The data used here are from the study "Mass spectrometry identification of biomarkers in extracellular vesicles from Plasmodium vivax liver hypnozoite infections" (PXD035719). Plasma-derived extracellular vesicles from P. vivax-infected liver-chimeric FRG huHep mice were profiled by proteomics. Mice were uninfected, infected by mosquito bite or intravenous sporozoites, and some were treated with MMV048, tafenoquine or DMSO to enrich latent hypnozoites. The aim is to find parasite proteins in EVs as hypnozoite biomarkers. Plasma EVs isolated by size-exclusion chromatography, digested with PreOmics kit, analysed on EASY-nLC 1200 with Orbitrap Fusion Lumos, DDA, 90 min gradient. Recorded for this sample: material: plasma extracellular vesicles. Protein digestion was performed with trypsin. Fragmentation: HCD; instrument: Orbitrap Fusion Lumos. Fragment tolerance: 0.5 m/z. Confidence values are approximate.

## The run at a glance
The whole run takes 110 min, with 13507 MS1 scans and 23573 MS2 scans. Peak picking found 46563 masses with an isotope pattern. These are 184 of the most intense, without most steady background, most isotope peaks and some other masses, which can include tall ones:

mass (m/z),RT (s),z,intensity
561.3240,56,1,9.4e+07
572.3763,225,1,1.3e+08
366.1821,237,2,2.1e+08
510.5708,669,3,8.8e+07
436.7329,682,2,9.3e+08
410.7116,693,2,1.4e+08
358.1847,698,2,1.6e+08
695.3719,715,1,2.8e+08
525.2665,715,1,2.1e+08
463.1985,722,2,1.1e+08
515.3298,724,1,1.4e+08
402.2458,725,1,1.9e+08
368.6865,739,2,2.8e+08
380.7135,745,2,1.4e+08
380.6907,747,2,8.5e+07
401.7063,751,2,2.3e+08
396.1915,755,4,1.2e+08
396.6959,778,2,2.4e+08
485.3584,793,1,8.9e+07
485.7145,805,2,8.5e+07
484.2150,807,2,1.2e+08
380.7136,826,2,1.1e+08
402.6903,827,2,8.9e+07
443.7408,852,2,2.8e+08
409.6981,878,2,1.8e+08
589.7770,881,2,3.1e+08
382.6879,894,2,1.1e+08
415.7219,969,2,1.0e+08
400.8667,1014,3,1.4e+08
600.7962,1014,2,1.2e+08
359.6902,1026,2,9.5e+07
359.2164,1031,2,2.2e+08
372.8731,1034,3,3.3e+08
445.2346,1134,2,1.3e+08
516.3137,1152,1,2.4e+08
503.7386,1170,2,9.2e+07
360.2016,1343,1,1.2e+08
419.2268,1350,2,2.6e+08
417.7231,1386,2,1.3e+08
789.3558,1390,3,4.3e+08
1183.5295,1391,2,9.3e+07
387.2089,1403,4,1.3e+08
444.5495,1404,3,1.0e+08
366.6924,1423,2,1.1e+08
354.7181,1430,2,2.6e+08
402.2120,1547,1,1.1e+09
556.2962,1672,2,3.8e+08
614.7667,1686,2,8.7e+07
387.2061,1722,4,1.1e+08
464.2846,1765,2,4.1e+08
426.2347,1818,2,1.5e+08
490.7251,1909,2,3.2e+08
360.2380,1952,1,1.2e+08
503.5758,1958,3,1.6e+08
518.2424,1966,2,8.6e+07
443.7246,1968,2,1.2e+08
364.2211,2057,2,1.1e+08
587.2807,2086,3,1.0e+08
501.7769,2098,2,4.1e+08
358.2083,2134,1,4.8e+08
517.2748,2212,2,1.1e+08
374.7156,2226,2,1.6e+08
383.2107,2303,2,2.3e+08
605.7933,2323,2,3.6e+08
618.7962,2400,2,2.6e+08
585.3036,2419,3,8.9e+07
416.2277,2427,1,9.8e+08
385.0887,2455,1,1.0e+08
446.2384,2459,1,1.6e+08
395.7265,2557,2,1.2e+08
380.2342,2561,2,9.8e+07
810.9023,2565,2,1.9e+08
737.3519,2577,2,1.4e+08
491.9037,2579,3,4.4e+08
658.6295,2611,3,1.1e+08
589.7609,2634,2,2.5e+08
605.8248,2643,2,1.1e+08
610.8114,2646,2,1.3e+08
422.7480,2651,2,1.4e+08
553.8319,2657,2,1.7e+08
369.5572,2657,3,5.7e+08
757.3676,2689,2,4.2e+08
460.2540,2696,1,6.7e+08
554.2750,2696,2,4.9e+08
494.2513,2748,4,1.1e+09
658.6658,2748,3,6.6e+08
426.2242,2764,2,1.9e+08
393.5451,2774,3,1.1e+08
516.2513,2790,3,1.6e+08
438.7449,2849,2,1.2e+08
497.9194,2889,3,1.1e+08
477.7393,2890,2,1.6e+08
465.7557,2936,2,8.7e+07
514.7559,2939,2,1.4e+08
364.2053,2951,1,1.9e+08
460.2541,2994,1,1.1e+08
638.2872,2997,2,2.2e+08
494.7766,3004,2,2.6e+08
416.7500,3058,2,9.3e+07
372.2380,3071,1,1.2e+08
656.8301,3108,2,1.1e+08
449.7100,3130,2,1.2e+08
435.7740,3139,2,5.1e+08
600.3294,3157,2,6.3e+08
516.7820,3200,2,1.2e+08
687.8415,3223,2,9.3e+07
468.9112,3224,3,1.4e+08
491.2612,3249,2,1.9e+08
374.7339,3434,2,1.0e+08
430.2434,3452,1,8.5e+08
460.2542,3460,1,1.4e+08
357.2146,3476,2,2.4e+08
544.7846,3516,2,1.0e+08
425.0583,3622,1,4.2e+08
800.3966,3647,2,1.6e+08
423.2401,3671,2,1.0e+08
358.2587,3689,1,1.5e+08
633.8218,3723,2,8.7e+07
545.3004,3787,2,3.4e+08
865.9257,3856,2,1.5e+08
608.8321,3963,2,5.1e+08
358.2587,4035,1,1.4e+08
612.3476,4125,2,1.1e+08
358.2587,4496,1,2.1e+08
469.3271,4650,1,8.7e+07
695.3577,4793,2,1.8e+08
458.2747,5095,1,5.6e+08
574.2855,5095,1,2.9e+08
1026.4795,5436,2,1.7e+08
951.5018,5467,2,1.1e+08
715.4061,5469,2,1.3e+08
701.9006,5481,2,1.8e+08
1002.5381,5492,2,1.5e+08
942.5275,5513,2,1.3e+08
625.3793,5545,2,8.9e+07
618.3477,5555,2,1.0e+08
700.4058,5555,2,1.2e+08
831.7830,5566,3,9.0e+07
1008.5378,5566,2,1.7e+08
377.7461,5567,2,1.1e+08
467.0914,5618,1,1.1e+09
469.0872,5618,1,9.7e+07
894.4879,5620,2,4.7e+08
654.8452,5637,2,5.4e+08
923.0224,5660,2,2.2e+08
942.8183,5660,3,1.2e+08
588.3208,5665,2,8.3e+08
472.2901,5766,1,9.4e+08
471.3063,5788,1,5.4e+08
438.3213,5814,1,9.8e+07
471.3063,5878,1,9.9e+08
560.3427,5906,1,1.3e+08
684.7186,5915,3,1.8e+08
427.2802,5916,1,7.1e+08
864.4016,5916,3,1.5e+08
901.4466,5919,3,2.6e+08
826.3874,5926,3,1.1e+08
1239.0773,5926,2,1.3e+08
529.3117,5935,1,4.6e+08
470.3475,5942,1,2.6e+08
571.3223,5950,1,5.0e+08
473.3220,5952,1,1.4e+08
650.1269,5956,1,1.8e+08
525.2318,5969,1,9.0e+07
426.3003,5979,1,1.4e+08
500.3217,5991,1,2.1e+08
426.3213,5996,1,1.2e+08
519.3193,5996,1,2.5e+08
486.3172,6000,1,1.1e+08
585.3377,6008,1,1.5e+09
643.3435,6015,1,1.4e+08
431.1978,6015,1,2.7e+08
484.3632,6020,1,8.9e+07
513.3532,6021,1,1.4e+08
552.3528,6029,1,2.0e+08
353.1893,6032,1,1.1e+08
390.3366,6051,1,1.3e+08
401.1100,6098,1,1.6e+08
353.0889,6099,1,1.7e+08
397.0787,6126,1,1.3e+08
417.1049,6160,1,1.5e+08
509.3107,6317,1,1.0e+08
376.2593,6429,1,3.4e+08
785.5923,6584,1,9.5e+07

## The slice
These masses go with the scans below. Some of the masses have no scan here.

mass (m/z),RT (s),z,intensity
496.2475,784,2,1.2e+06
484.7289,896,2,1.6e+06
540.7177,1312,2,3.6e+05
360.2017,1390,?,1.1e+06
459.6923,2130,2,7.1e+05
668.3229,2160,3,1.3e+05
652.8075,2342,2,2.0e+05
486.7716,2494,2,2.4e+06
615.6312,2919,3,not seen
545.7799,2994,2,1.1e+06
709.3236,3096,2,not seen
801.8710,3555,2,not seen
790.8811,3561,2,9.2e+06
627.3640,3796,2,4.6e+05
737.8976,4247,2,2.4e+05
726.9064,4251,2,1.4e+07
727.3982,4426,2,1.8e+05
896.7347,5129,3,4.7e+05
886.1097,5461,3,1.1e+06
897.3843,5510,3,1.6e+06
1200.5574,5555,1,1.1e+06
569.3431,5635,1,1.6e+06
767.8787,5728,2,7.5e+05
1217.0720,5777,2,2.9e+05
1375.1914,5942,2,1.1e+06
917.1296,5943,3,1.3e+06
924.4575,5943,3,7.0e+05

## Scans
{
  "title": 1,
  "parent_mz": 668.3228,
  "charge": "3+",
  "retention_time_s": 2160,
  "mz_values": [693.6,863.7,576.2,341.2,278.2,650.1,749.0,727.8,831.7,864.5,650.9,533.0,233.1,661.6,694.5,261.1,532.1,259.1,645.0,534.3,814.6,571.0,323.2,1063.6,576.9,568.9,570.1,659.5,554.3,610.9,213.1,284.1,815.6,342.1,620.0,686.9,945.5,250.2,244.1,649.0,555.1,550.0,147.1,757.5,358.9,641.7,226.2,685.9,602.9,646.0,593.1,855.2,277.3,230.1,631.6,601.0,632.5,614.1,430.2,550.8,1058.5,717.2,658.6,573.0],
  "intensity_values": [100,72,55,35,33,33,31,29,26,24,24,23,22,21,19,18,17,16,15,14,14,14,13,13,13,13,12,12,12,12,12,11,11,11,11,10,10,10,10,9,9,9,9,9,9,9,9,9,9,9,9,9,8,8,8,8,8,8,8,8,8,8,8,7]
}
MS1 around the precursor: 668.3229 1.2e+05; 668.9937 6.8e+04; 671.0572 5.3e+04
Fragment matches:
y1: 147.1
a2: 250.2
b2-NH3: 261.1
b2: 278.2
y5: 534.3
y16+++: 576.2
y12++: 645.0
y13++: 693.6
y14++: 757.5
b15++: 814.6
y16++: 863.7
y10: 1063.6
Matches: {"YNPDQPPKPGM[Oxidation]IDSATQK": "possible, 60%", "YNPDQPPKP[Oxidation]GMIDSATQK": "possible, 40%"}
The site of the modification is ambiguous.

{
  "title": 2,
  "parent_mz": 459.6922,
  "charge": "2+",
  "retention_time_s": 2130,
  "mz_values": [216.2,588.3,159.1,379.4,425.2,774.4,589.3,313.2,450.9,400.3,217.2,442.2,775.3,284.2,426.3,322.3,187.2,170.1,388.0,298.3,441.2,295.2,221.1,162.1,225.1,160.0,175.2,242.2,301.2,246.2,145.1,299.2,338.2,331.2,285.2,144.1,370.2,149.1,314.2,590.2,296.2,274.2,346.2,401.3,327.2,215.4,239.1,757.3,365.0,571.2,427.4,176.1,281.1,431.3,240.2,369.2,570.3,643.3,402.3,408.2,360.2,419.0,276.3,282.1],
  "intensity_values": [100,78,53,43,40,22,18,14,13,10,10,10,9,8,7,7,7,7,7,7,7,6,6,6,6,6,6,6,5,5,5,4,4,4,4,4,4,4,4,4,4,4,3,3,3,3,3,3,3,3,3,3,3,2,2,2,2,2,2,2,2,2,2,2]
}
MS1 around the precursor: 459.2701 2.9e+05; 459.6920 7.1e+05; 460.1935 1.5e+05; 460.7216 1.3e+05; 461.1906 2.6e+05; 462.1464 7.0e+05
Fragment matches:
b2: 145.1
immonium W: 159.1
y1: 175.2
b3-H2O: 313.2
b3: 331.2
y2: 338.2
y3-NH3: 408.2
y3: 425.2
y3 13C: 426.3
precursor-H2O++: 450.9
y4-H2O: 570.3
y4-NH3: 571.2
y4: 588.3
y4 13C: 589.3
y5-NH3: 757.3
y5: 774.4
y5 13C: 775.3
Matches: {"GSWYSM[Dioxidation]R": "probable, 90%"}

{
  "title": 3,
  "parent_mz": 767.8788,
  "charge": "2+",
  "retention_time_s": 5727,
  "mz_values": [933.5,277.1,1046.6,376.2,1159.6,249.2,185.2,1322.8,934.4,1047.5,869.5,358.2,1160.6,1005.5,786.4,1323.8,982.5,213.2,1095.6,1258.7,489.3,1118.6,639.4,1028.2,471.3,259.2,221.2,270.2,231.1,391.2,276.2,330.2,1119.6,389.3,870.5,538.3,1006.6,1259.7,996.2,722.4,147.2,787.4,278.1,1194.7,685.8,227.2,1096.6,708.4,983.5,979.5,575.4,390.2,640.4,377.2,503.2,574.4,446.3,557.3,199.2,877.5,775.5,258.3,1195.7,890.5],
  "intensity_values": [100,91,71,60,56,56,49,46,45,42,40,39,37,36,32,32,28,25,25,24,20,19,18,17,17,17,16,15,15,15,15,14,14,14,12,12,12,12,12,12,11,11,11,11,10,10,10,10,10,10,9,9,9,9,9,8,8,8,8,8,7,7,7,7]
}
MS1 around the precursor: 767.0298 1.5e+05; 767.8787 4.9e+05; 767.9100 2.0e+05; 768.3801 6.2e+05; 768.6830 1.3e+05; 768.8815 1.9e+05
Fragment matches:
y1: 147.2
a2: 249.2
y2-H2O: 258.3
y2-NH3 or b2-H2O: 259.2
y2: 276.2
b2: 277.1
b3-H2O: 358.2
b3: 376.2
b3 13C: 377.2
y3: 391.2
b4-H2O: 471.3
b4: 489.3
y4: 538.3
a5: 574.4
y5: 639.4
y5 13C: 640.4
y6: 786.4
y6 13C: 787.4
y7: 933.5
y7 13C: 934.4
b8-H2O: 979.5
y8: 1046.6
y8 13C: 1047.5
y9: 1159.6
y9 13C: 1160.6
y10: 1258.7
b10: 1259.7
Matches: {"EFVLLFM[Oxidation]TFDEK": "confident, 99%"}

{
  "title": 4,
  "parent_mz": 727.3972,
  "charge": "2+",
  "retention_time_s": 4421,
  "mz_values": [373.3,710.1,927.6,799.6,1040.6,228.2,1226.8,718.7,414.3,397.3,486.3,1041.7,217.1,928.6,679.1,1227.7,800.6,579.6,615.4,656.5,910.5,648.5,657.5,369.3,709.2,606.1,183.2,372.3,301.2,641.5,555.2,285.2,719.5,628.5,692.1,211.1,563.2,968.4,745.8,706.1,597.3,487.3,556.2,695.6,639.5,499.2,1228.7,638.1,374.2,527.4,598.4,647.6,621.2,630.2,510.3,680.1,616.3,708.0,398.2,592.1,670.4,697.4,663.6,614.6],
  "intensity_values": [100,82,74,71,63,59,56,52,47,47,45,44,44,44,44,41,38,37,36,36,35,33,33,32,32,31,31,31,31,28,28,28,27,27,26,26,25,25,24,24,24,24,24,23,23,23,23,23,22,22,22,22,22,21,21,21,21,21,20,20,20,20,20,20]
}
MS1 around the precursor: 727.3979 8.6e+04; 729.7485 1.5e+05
Fragment matches:
b2-NH3: 211.1
b2: 228.2
b3: 285.2
y3: 373.3
y3 13C: 374.2
b4-NH3: 397.3
b4: 414.3
y4: 486.3
b5-NH3: 510.3
b5: 527.4
y5-H2O: 597.3
y5: 615.4
precursor-H2O++: 718.7
y7: 799.6
y7 13C: 800.6
y8: 927.6
y8 13C: 928.6
b9: 968.4
y9: 1040.6
y9 13C: 1041.7
y11: 1226.8
y11 13C: 1227.7
Matches: {"LNGEIQALELPQ[Deamidated]K": "confident, 98%"}

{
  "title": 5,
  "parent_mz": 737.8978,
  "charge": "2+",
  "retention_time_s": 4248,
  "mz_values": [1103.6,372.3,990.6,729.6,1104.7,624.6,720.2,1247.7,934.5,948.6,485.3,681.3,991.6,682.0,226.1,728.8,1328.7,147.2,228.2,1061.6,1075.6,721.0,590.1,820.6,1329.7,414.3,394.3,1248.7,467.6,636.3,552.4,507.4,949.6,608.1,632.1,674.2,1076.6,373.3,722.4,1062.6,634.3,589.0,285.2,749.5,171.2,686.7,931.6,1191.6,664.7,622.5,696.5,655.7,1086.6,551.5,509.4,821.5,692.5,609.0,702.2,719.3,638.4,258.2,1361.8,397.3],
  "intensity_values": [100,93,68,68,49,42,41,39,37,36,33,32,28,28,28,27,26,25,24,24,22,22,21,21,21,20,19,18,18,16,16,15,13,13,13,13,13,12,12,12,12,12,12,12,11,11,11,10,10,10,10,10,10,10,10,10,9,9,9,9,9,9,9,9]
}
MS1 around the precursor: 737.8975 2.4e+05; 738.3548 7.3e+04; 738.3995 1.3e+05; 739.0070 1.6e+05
Against scan 4, the neutral mass is about 21.00 Da heavier. Shared peaks include scan 4's b2, b3 and b4. Moved by the same mass: that scan's y5 to 636.3, y7 to 820.6, y8 to 948.6, y9 to 1061.6, y11 to 1247.7.
Fragment matches:
y1: 147.2
b2: 228.2
y2-NH3: 258.2
b3: 285.2
y3: 372.3
y3 13C: 373.3
b4-NH3: 397.3
b4: 414.3
y4: 485.3
b5-H2O: 509.4
y11++: 624.6
y5: 636.3
b6-NH3: 638.4
y12++: 681.3
y6: 749.5
y7: 820.6
y8: 948.6
y8 13C: 949.6
b9: 990.6
b9 13C: 991.6
y9: 1061.6
y9 13C: 1062.6
a10: 1075.6
b10-NH3: 1086.6
b10: 1103.6
b10 13C: 1104.7
y11: 1247.7
y11 13C: 1248.7
b12: 1328.7
b12 13C: 1329.7
y12: 1361.8
Matches: {"LNGEIQALELPQK plus a sodium ion in place of a proton (+21.982 Da), site not determined": "probable, 90%"}

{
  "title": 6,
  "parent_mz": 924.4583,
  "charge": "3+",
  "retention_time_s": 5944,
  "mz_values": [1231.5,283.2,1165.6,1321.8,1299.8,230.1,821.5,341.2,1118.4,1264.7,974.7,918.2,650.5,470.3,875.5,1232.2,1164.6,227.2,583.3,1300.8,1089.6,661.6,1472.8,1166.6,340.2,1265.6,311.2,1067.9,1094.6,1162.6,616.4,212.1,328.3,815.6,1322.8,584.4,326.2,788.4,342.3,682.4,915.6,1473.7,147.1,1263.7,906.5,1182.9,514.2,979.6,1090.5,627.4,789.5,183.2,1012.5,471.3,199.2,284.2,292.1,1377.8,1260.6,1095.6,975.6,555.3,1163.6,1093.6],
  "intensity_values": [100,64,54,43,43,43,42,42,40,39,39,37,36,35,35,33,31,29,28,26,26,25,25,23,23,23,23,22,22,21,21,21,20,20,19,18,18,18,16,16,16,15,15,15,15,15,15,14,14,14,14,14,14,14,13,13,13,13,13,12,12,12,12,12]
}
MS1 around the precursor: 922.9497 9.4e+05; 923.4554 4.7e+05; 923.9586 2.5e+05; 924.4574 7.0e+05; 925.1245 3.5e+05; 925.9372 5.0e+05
Fragment matches:
y1: 147.1
a2: 283.2
b2: 311.2
y6: 616.4
y13++: 650.5
y8: 788.4
y9: 875.5
y17++: 918.2
y10 or y18++: 974.7
y19++: 1067.9
y11: 1089.6
y11 13C: 1090.5
y20++: 1118.4
b20-H2O++: 1162.6
y21++: 1182.9
y22++: 1231.5
b9: 1260.6
b22++: 1263.7
y13: 1299.8
y13 13C: 1300.8
b11: 1472.8
b11 13C: 1473.7
Matches: {"YFPETWIWDLVPLDVSGDGELAVK + a sodium ion in place of a proton (+21.982 Da) (site open)": "probable, 90%"}

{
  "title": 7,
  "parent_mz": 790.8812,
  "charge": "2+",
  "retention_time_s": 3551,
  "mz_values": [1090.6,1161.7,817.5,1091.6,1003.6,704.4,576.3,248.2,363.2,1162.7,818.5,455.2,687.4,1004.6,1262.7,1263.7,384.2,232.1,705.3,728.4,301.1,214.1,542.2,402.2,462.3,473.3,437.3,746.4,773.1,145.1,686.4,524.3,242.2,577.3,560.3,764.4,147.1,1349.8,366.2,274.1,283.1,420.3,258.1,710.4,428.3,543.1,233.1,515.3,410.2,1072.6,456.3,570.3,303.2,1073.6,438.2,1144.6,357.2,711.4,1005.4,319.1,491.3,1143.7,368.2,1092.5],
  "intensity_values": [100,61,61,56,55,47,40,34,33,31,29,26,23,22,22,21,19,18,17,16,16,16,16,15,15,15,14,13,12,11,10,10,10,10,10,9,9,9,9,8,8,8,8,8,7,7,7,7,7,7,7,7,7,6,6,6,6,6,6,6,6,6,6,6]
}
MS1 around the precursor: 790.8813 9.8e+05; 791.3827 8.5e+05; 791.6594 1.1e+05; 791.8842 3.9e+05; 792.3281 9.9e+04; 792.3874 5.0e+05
Fragment matches:
b2: 145.1
y1: 147.1
b3-H2O: 214.1
b3: 232.1
y2: 248.2
b4-H2O: 301.1
b4: 319.1
y3: 363.2
b5-H2O: 402.2
b5: 420.3
y4: 462.3
b6-H2O: 473.3
b6: 491.3
b7-H2O: 560.3
y5: 576.3
y5 13C: 577.3
y6-H2O: 686.4
y6-NH3: 687.4
y6: 704.4
y6 13C: 705.3
b8-H2O: 746.4
b8: 764.4
y7: 817.5
y7 13C: 818.5
y8: 1003.6
y8 13C: 1004.6
y9-H2O: 1072.6
y9: 1090.6
y9 13C: 1091.6
y10-H2O: 1143.7
y10-NH3: 1144.6
y10: 1161.7
y10 13C: 1162.7
y11: 1262.7
y11 13C: 1263.7
y12: 1349.8
Matches: {"SGSSTASWIQNVDTK": "confident, 99%"}

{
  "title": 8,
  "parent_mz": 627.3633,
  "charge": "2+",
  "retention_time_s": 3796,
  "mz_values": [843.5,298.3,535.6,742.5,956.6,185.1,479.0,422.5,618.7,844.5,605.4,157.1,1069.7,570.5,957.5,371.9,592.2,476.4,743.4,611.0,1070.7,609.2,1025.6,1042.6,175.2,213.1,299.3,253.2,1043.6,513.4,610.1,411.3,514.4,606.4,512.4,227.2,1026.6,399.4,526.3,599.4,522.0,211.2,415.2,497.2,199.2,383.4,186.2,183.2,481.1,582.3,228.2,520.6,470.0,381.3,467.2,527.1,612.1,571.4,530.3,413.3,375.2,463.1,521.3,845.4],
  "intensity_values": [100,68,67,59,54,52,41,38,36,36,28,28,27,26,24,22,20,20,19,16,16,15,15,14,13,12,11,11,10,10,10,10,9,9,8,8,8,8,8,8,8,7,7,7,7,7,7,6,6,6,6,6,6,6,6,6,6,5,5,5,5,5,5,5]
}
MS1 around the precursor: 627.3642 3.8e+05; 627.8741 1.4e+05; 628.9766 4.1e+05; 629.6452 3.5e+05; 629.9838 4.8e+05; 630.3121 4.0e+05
Fragment matches:
y1-H2O or a2: 157.1
y1: 175.2
b2: 185.1
b3: 298.3
y6++: 371.9
y3: 375.2
a4: 383.4
b4: 411.3
y7++: 422.5
y4: 476.4
y8++: 479.0
b5: 512.4
y9-H2O++: 526.3
y9++: 535.6
y10++: 592.2
y5: 605.4
y5 13C: 606.4
precursor-H2O++: 618.7
y6: 742.5
y6 13C: 743.4
y7: 843.5
y7 13C: 844.5
y8: 956.6
y8 13C: 957.5
y9: 1069.7
y9 13C: 1070.7
Matches: {"ALLLTHETSIR": "confident, 99%"}

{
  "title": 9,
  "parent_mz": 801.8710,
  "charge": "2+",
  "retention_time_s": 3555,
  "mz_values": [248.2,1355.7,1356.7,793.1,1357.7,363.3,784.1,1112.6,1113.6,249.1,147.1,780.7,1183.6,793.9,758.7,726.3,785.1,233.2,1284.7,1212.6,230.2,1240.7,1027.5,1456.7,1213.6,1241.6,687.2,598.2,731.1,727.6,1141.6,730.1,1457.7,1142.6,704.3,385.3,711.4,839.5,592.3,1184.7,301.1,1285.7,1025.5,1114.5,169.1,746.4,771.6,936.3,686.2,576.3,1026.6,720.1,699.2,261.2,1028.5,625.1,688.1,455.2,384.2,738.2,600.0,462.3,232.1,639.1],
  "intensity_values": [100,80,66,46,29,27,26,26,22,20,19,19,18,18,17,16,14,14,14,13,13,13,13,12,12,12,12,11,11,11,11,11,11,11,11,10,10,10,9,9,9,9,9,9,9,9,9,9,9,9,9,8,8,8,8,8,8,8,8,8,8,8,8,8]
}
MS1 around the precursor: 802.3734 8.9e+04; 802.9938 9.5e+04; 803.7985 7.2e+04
Fragment matches: no ion series assigned
Matches: none found

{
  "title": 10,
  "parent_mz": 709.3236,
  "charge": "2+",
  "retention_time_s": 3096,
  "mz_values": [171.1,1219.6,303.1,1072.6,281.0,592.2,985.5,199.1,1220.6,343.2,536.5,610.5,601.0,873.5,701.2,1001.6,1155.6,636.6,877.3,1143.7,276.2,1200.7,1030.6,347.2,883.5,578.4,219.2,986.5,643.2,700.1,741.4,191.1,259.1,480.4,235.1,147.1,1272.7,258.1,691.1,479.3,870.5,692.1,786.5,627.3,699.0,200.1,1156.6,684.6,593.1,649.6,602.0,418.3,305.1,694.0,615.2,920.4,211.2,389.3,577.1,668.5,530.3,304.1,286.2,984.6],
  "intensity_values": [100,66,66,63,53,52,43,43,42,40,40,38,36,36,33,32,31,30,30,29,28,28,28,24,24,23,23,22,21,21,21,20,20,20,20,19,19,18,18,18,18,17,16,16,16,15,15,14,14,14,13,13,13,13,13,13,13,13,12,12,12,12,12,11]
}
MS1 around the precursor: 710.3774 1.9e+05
Fragment matches:
a2: 171.1
b2: 199.1
a3: 258.1
b3: 286.2
y3: 343.2
y4: 480.4
b5-H2O: 530.3
y10++: 610.5
y5: 627.3
precursor-NH3++: 701.2
y6: 741.4
y7: 870.5
b8-H2O: 920.4
y8: 985.5
y8 13C: 986.5
y10: 1219.6
y10 13C: 1220.6
Matches: {"VVSM[Oxidation]DENFHPLN": "confident, 99%"}

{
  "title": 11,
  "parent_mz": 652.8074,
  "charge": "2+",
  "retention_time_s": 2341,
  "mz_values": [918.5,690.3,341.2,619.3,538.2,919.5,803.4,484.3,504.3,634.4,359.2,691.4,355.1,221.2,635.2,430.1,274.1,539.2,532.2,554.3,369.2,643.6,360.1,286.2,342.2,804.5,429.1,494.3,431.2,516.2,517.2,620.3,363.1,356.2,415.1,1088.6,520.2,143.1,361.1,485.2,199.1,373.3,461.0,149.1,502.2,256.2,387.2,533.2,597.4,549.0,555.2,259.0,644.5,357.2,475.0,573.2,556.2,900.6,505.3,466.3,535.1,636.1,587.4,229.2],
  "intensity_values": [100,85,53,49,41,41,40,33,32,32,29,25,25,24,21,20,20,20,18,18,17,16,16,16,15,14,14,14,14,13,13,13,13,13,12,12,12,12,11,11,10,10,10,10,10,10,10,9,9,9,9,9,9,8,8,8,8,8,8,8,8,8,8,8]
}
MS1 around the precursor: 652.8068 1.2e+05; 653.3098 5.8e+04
Fragment matches:
b2-H2O: 199.1
b3-H2O: 256.2
b3: 274.1
y2-NH3: 286.2
a4: 359.2
b4-H2O: 369.2
b4: 387.2
b5-H2O: 484.3
b5-H2O 13C: 485.2
b5: 502.2
y4: 504.3
y4 13C: 505.3
a6: 587.4
b6-H2O: 597.4
y5: 619.3
y5 13C: 620.3
y6: 690.3
y6 13C: 691.4
y7: 803.4
y7 13C: 804.5
y8: 918.5
y8 13C: 919.5
y10: 1088.6
Matches: {"ESGIDLADSNQR": "confident, 99%"}

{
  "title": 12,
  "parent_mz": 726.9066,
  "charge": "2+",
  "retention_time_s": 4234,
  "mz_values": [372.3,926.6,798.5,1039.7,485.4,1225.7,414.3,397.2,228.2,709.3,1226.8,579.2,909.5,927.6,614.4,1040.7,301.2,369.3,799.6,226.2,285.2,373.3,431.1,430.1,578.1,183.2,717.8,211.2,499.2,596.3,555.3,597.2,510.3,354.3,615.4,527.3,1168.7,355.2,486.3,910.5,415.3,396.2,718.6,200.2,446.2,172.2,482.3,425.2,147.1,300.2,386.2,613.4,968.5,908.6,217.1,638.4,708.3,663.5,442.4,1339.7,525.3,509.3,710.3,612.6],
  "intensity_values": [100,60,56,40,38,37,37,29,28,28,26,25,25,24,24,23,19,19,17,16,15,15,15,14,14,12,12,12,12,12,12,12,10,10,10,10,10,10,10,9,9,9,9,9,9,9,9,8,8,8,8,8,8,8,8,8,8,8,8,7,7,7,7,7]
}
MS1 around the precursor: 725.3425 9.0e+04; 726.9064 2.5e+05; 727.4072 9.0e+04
Relative to scan 4, the neutral mass is about 0.98 Da lighter. Shared peaks include that scan's b2, b3, b4, b5 and b9.
Fragment matches:
y1: 147.1
a2: 200.2
b2-NH3: 211.2
b2: 228.2
b3: 285.2
y3-H2O: 354.3
y3: 372.3
y3 13C: 373.3
a4: 386.2
b4-H2O: 396.2
b4-NH3: 397.2
b4: 414.3
b4 13C: 415.3
y4: 485.4
y4 13C: 486.3
a5: 499.2
b5-H2O: 509.3
b5-NH3: 510.3
b5: 527.3
y11++: 613.4
y5: 614.4
y5 13C: 615.4
b6-NH3: 638.4
b7-H2O: 708.3
precursor-H2O++: 717.8
y7: 798.5
y7 13C: 799.6
y8-H2O: 908.6
y8-NH3: 909.5
y8-NH3 13C: 910.5
y8: 926.6
y8 13C: 927.6
b9: 968.5
y9: 1039.7
y9 13C: 1040.7
y10: 1168.7
y11: 1225.7
y11 13C: 1226.8
y12: 1339.7
Matches: {"LNGEIQALELPQK": "confident, 99%"}

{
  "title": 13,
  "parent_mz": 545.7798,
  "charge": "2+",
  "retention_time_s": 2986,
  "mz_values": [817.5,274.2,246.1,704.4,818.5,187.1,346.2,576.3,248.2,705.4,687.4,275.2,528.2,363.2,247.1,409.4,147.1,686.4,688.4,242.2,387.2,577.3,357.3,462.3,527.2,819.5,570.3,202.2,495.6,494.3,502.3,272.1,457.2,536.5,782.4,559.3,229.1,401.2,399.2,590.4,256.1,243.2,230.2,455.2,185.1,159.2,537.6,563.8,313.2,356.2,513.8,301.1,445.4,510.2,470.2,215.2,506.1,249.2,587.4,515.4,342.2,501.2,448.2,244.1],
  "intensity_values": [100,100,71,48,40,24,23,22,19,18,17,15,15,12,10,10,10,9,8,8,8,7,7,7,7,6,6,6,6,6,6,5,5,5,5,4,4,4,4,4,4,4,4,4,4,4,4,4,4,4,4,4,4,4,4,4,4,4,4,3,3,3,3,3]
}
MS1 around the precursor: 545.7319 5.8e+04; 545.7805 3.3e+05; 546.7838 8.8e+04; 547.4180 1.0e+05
Against scan 7, this peptide measures about 490.20 Da lighter. Recurring here: that scan's y1, y2, y3, y4, y5, y6 and y7. Moved by the same mass: that scan's b8 to 274.2 (b2 here).
Fragment matches:
y1: 147.1
immonium W: 159.2
a2: 246.1
y2: 248.2
b2-H2O: 256.1
b2: 274.2
y3-NH3: 346.2
y3: 363.2
b3: 387.2
y7++: 409.4
y4: 462.3
b4: 515.4
y5-NH3: 559.3
y5: 576.3
y5 13C: 577.3
y6-H2O: 686.4
y6-NH3: 687.4
y6-NH3 13C: 688.4
y6: 704.4
y6 13C: 705.4
y7: 817.5
y7 13C: 818.5
Matches: {"SWIQNVDTK": "confident, 99%"}

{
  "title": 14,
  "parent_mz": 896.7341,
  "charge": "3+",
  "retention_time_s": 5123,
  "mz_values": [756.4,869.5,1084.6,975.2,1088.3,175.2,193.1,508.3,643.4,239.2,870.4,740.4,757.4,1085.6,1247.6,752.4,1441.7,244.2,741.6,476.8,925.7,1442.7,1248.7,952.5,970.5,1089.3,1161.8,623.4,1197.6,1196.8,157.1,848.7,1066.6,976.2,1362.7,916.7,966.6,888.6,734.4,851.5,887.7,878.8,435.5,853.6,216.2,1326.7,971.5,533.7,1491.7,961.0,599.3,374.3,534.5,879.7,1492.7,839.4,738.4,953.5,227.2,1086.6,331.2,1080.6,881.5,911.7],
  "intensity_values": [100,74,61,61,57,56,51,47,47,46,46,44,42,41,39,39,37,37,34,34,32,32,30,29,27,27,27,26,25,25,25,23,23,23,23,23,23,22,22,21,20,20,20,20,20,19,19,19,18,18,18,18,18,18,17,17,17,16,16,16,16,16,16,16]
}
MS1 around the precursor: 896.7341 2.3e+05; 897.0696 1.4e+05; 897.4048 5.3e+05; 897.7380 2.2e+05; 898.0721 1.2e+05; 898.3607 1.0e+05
Fragment matches:
y2: 193.1
b2: 239.2
b8++: 435.5
b11++: 599.3
y6: 643.4
b7-H2O: 738.4
y7: 740.4
b7: 756.4
b7 13C: 757.4
y8: 839.4
b8: 869.5
b8 13C: 870.4
b17++: 925.7
b9-H2O: 952.5
b9-H2O 13C: 953.5
b9: 970.5
b9 13C: 971.5
b18++: 975.2
b10-H2O: 1066.6
b10: 1084.6
b10 13C: 1085.6
b20++: 1088.3
b21++: 1161.8
b11: 1197.6
y12: 1247.6
b12: 1326.7
y13: 1362.7
b13: 1441.7
b13 13C: 1442.7
y14: 1491.7
y14 13C: 1492.7
Matches: {"THSDSDILTNIEDPSSHVPEFSSSS": "confident, 99%"}

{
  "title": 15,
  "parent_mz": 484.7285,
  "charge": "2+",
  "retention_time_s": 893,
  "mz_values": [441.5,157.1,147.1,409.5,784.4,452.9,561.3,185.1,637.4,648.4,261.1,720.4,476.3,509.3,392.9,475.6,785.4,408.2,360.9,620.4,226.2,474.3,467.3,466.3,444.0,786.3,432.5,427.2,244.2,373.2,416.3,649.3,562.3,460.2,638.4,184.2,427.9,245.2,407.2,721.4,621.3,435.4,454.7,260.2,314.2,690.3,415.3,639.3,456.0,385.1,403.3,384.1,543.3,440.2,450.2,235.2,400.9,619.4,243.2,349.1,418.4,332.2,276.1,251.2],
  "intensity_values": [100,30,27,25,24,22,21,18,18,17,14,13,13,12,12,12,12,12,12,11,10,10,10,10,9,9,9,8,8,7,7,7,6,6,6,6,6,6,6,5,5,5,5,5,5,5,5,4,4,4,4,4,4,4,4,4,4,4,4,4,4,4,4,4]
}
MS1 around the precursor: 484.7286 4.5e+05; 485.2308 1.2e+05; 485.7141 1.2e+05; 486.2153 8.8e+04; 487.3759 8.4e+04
Fragment matches:
y1: 147.1
a2: 157.1
b2: 185.1
y2-H2O: 243.2
y2-NH3: 244.2
y2: 261.1
b3-H2O: 314.2
b3: 332.2
y6++: 392.9
y3: 408.2
y7++: 441.5
b4: 460.2
y4: 509.3
b5-H2O: 543.3
b5: 561.3
b5 13C: 562.3
y5-H2O: 619.4
y5-NH3: 620.4
y5-NH3 13C: 621.3
y5: 637.4
y5 13C: 638.4
b6-H2O: 690.3
y6: 784.4
y6 13C: 785.4
Matches: {"SPM[Oxidation]QTFNK": "confident, 99%"}

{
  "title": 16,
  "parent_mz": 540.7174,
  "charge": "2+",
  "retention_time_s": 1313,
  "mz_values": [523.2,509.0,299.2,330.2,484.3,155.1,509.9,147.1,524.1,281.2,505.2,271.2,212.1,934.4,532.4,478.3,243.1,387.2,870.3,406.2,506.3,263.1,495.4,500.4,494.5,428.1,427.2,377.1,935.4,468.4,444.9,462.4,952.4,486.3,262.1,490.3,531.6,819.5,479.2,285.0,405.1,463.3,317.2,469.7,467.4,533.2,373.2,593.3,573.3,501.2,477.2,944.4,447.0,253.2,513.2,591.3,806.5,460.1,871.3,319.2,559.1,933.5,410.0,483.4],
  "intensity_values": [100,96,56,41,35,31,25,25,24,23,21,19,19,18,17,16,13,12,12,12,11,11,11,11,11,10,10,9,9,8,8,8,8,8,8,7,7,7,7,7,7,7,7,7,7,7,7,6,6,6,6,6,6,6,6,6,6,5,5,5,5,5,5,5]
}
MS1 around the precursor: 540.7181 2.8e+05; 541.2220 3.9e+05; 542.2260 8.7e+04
Fragment matches: no ion series assigned
Matches: unknown

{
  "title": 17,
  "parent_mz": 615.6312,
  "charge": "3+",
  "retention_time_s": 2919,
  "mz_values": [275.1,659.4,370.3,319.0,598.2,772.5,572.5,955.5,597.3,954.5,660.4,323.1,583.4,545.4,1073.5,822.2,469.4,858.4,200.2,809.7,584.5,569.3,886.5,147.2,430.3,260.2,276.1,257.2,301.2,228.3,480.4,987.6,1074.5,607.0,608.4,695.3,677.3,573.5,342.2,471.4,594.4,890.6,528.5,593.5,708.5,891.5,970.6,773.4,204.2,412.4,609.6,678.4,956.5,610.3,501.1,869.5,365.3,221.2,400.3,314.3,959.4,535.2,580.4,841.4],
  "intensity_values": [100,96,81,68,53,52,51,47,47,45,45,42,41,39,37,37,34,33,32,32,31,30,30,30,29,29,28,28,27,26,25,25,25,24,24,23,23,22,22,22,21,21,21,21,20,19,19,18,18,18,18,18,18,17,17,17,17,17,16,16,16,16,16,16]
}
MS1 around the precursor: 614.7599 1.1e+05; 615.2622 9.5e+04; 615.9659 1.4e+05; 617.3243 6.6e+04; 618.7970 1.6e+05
Fragment matches:
y1: 147.2
a2: 200.2
b2: 228.3
y2: 260.2
b3: 365.3
y4: 430.3
b8-H2O++: 471.4
b8++ or b4: 480.4
y5: 545.4
a5: 580.4
b5: 608.4
y6: 659.4
y6 13C: 660.4
b6-H2O: 677.3
b6: 695.3
b12++: 708.5
y7: 772.5
y7 13C: 773.4
y14++: 809.7
b7: 858.4
y8-NH3: 869.5
y8: 886.5
b8: 959.4
y9-NH3: 970.6
y9: 987.6
b9: 1073.5
b9 13C: 1074.5
Matches: {"NIHDQSM[Dioxidation]TNINDGLLK": "probable, 90%"}

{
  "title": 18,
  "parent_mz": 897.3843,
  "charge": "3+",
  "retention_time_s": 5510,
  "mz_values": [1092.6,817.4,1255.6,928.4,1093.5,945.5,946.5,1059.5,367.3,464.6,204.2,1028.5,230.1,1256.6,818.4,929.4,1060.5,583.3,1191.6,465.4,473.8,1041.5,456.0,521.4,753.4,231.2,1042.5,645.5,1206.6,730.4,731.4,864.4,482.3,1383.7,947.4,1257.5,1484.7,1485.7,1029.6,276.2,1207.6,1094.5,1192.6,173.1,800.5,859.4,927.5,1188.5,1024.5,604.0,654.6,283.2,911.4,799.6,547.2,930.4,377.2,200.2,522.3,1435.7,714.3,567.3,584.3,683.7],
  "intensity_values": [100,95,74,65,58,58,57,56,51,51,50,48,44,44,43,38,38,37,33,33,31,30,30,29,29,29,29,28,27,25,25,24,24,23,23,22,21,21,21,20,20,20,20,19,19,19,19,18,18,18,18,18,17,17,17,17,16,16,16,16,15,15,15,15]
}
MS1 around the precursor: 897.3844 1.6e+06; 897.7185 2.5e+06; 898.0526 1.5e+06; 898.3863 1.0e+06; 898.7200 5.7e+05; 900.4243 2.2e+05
Fragment matches:
b2: 200.2
y2: 204.2
y3: 367.3
y4: 482.3
b6-NH3: 567.3
y5: 583.3
b11++: 604.0
b12-H2O++: 645.5
b12++: 654.6
b7-NH3: 714.3
y6: 730.4
y7: 817.4
y7 13C: 818.4
b8: 859.4
y8-H2O: 927.5
y8: 945.5
b10-H2O: 1041.5
b10: 1059.5
b10 13C: 1060.5
y9: 1092.6
y9 13C: 1093.5
y20++ or b11-H2O: 1188.5
b11: 1206.6
b11 13C: 1207.6
y10: 1255.6
y10 13C: 1256.6
y11: 1383.7
b13: 1435.7
y12: 1484.7
y12 13C: 1485.7
Matches: {"QADGPDM[Oxidation]QSLFTQYFQSM[Oxidation]TDYGK": "confident, 99%"}

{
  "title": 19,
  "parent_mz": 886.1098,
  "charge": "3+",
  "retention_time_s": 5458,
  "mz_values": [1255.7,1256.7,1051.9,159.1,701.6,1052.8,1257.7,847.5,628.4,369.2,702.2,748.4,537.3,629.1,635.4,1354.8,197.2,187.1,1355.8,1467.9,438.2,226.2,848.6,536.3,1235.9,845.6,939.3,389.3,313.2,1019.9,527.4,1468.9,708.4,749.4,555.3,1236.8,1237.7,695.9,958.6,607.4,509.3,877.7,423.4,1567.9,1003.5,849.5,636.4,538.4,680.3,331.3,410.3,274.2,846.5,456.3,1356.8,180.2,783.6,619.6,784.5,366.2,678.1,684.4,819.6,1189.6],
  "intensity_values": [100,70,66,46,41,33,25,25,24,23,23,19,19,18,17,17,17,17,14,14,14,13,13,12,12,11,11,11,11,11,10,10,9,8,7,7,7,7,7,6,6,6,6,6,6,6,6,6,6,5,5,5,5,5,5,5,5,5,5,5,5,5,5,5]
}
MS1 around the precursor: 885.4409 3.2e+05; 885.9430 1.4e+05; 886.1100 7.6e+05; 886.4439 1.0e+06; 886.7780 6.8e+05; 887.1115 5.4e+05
Fragment matches:
b3-H2O: 274.2
b4-H2O: 331.3
y4-NH3 or a7: 536.3
y9++: 555.3
b14++: 635.4
a9: 680.3
b9: 708.4
b19++: 958.6
b21++: 1051.9
Matches: {"SFGGGTGSGFTSLLM[Oxidation]ERLTGEYSRK picked at isotope +2": "unlikely, 25%"}

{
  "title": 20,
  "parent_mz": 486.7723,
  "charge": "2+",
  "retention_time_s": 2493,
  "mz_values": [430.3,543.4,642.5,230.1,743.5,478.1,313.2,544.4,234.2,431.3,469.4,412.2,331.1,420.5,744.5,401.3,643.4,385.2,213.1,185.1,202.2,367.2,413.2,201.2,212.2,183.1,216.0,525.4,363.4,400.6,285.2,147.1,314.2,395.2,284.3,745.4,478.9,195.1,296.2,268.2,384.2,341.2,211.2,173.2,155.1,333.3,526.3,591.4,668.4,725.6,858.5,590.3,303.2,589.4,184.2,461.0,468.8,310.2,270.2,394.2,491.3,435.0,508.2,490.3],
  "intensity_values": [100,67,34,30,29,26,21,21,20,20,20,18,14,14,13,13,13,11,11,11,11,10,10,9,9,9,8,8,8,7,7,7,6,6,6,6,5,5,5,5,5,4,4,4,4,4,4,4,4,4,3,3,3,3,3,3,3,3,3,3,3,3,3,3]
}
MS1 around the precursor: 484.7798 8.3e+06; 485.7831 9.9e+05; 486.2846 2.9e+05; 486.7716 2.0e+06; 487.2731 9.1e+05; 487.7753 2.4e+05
Fragment matches:
y1: 147.1
a2: 202.2
b2-H2O: 212.2
b2-NH3: 213.1
y4++: 216.0
b2: 230.1
y2: 234.2
a3: 303.2
b3-H2O: 313.2
b3: 331.1
y3: 333.3
b4-H2O: 412.2
y4: 430.3
y4 13C: 431.3
precursor-H2O++: 478.1
y5: 543.4
y5 13C: 544.4
y6: 642.5
y6 13C: 643.4
y7-H2O: 725.6
y7: 743.5
y7 13C: 744.5
Matches: {"DNTVIPVSK": "confident, 99%"}

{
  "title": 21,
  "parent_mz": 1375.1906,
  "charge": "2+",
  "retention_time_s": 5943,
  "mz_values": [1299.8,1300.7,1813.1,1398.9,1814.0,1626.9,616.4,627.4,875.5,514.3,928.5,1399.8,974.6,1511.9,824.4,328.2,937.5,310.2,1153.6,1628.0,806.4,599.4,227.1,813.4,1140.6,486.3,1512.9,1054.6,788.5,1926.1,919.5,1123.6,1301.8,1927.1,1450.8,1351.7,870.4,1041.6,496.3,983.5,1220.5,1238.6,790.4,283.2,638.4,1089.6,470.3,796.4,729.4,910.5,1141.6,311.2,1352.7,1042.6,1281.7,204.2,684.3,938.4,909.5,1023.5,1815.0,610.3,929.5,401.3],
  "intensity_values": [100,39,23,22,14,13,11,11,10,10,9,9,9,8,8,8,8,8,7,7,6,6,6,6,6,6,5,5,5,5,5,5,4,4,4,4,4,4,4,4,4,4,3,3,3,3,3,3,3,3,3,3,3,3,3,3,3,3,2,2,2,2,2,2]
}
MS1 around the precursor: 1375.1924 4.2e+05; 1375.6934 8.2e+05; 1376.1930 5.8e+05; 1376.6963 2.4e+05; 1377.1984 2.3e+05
Against scan 6, this peptide measures about 21.99 Da lighter. Recurring here: that scan's b2, y6, y8, y9, y11 and y13. Shifted by that mass: that scan's b9 to 1238.6, b11 to 1450.8.
Fragment matches:
a2: 283.2
b2: 311.2
y6-NH3: 599.4
a5: 610.3
y6: 616.4
b5: 638.4
y8: 788.5
a6: 796.4
b6-H2O: 806.4
b6: 824.4
y9: 875.5
a7: 909.5
b7-H2O: 919.5
b7: 937.5
b7 13C: 938.4
y10: 974.6
y11: 1089.6
b8: 1123.6
b9-H2O: 1220.5
b9: 1238.6
y13-H2O: 1281.7
y13: 1299.8
y13 13C: 1300.7
b10: 1351.7
b10 13C: 1352.7
y14: 1398.9
y14 13C: 1399.8
b11: 1450.8
y15: 1511.9
y15 13C: 1512.9
y16: 1626.9
y16 13C: 1628.0
y17: 1813.1
y17 13C: 1814.0
y18: 1926.1
y18 13C: 1927.1
Matches: {"YFPETWIWDLVPLDVSGDGELAVK": "confident, 99%"}

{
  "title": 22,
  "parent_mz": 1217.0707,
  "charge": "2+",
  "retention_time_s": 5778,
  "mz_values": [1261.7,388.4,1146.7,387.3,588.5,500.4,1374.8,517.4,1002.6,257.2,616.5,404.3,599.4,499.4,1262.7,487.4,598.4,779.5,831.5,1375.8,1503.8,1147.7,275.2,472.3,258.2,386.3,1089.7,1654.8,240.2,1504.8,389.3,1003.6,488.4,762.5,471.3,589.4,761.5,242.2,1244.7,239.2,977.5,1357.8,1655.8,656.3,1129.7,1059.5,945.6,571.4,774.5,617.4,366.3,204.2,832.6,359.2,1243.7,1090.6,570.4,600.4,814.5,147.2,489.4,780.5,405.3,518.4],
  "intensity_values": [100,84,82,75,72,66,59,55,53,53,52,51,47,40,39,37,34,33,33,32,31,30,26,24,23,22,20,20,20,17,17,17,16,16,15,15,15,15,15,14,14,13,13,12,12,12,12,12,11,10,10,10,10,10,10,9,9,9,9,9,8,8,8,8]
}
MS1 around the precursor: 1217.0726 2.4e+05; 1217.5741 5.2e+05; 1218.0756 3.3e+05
Fragment matches:
y1: 147.2
b2-H2O: 239.2
b2-NH3: 240.2
b2: 257.2
y2: 275.2
b3-H2O: 386.3
b3-NH3: 387.3
y3: 388.4
y3 13C: 389.3
b3: 404.3
b3 13C: 405.3
y4: 487.4
y4 13C: 488.4
b4-H2O: 499.4
b4-NH3: 500.4
b4: 517.4
b4 13C: 518.4
y5-H2O: 570.4
y5-NH3: 571.4
y5: 588.5
y5 13C: 589.4
b5-H2O: 598.4
b5-NH3: 599.4
b5-NH3 13C: 600.4
b5: 616.5
b5 13C: 617.4
b6-H2O: 761.5
b6-NH3: 762.5
y6: 774.5
b6: 779.5
b6 13C: 780.5
y7-NH3: 814.5
y7: 831.5
y7 13C: 832.6
y9: 1003.6
y10: 1090.6
y11-H2O: 1129.7
y11: 1147.7
y12-H2O: 1244.7
y12: 1262.7
y13-H2O: 1357.8
y13: 1375.8
y14: 1504.8
Matches: {"QQFLVYC[+45.9877]EIDGSGN[+0.9840]GWTVLQK picked at isotope +1": "possible, 55%", "QQFLVYC[+45.9877]EIDGSGNGWTVLQK picked at isotope +2": "unlikely, 35%"}
The extra dalton could be deamidation or an isotope peak.

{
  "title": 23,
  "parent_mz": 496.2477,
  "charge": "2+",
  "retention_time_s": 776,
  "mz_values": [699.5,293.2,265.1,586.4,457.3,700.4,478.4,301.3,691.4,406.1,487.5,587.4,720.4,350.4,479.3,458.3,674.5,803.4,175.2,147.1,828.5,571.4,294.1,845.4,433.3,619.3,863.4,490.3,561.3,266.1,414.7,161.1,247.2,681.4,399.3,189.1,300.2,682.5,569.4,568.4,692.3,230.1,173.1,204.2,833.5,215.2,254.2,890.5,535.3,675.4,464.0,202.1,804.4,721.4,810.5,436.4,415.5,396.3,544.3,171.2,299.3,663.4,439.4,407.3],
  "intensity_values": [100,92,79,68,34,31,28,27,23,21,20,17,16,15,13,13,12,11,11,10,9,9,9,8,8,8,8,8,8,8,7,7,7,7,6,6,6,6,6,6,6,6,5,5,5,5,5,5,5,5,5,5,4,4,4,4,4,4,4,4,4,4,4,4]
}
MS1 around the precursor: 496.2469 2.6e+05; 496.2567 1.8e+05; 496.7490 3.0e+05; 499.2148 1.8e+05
Fragment matches:
y1: 147.1
y2: 204.2
a2: 265.1
b2: 293.2
y3: 301.3
y6++: 350.4
b3: 406.1
y4-H2O: 439.4
y4: 457.3
y4 13C: 458.3
precursor-H2O++: 487.5
b4: 535.3
y5-H2O: 568.4
y5-NH3: 569.4
y5: 586.4
y5 13C: 587.4
a5: 663.4
y6-H2O: 681.4
b5: 691.4
b5 13C: 692.3
y6: 699.5
y6 13C: 700.4
y7-H2O: 810.5
y7: 828.5
b7: 845.4
Matches: {"M[Dioxidation]ELERPGK": "probable, 90%"}

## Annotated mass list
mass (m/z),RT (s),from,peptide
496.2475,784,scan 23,M[Dioxidation]ELERPGK
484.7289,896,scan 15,SPM[Oxidation]QTFNK
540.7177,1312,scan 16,not assigned
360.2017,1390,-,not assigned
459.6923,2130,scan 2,GSWYSM[Dioxidation]R
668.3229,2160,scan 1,YNPDQPPKPGM[Oxidation]IDSATQK (site uncertain)
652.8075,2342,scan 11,ESGIDLADSNQR
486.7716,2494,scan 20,DNTVIPVSK
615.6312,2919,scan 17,NIHDQSM[Dioxidation]TNINDGLLK
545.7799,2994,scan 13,SWIQNVDTK
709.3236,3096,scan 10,VVSM[Oxidation]DENFHPLN
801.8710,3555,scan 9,not assigned
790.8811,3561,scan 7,SGSSTASWIQNVDTK
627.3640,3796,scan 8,ALLLTHETSIR
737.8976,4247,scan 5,"LNGEIQALELPQK and a sodium ion in place of a proton (+21.982 Da), position not fixed by the fragments"
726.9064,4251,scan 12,LNGEIQALELPQK
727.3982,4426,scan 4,LNGEIQALELPQ[Deamidated]K
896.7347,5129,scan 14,THSDSDILTNIEDPSSHVPEFSSSS
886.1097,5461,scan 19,SFGGGTGSGFTSLLM[Oxidation]ERLTGEYSRK picked at isotope +2 (only a guess)
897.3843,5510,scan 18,QADGPDM[Oxidation]QSLFTQYFQSM[Oxidation]TDYGK
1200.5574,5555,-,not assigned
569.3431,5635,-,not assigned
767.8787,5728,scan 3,EFVLLFM[Oxidation]TFDEK
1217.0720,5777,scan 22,QQFLVYC[+45.9877]EIDGSGN[+0.9840]GWTVLQK picked at isotope +1 (uncertain)
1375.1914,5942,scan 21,YFPETWIWDLVPLDVSGDGELAVK
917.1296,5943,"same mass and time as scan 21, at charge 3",YFPETWIWDLVPLDVSGDGELAVK
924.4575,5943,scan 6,"YFPETWIWDLVPLDVSGDGELAVK and a sodium ion in place of a proton (+21.982 Da), position not fixed by the fragments"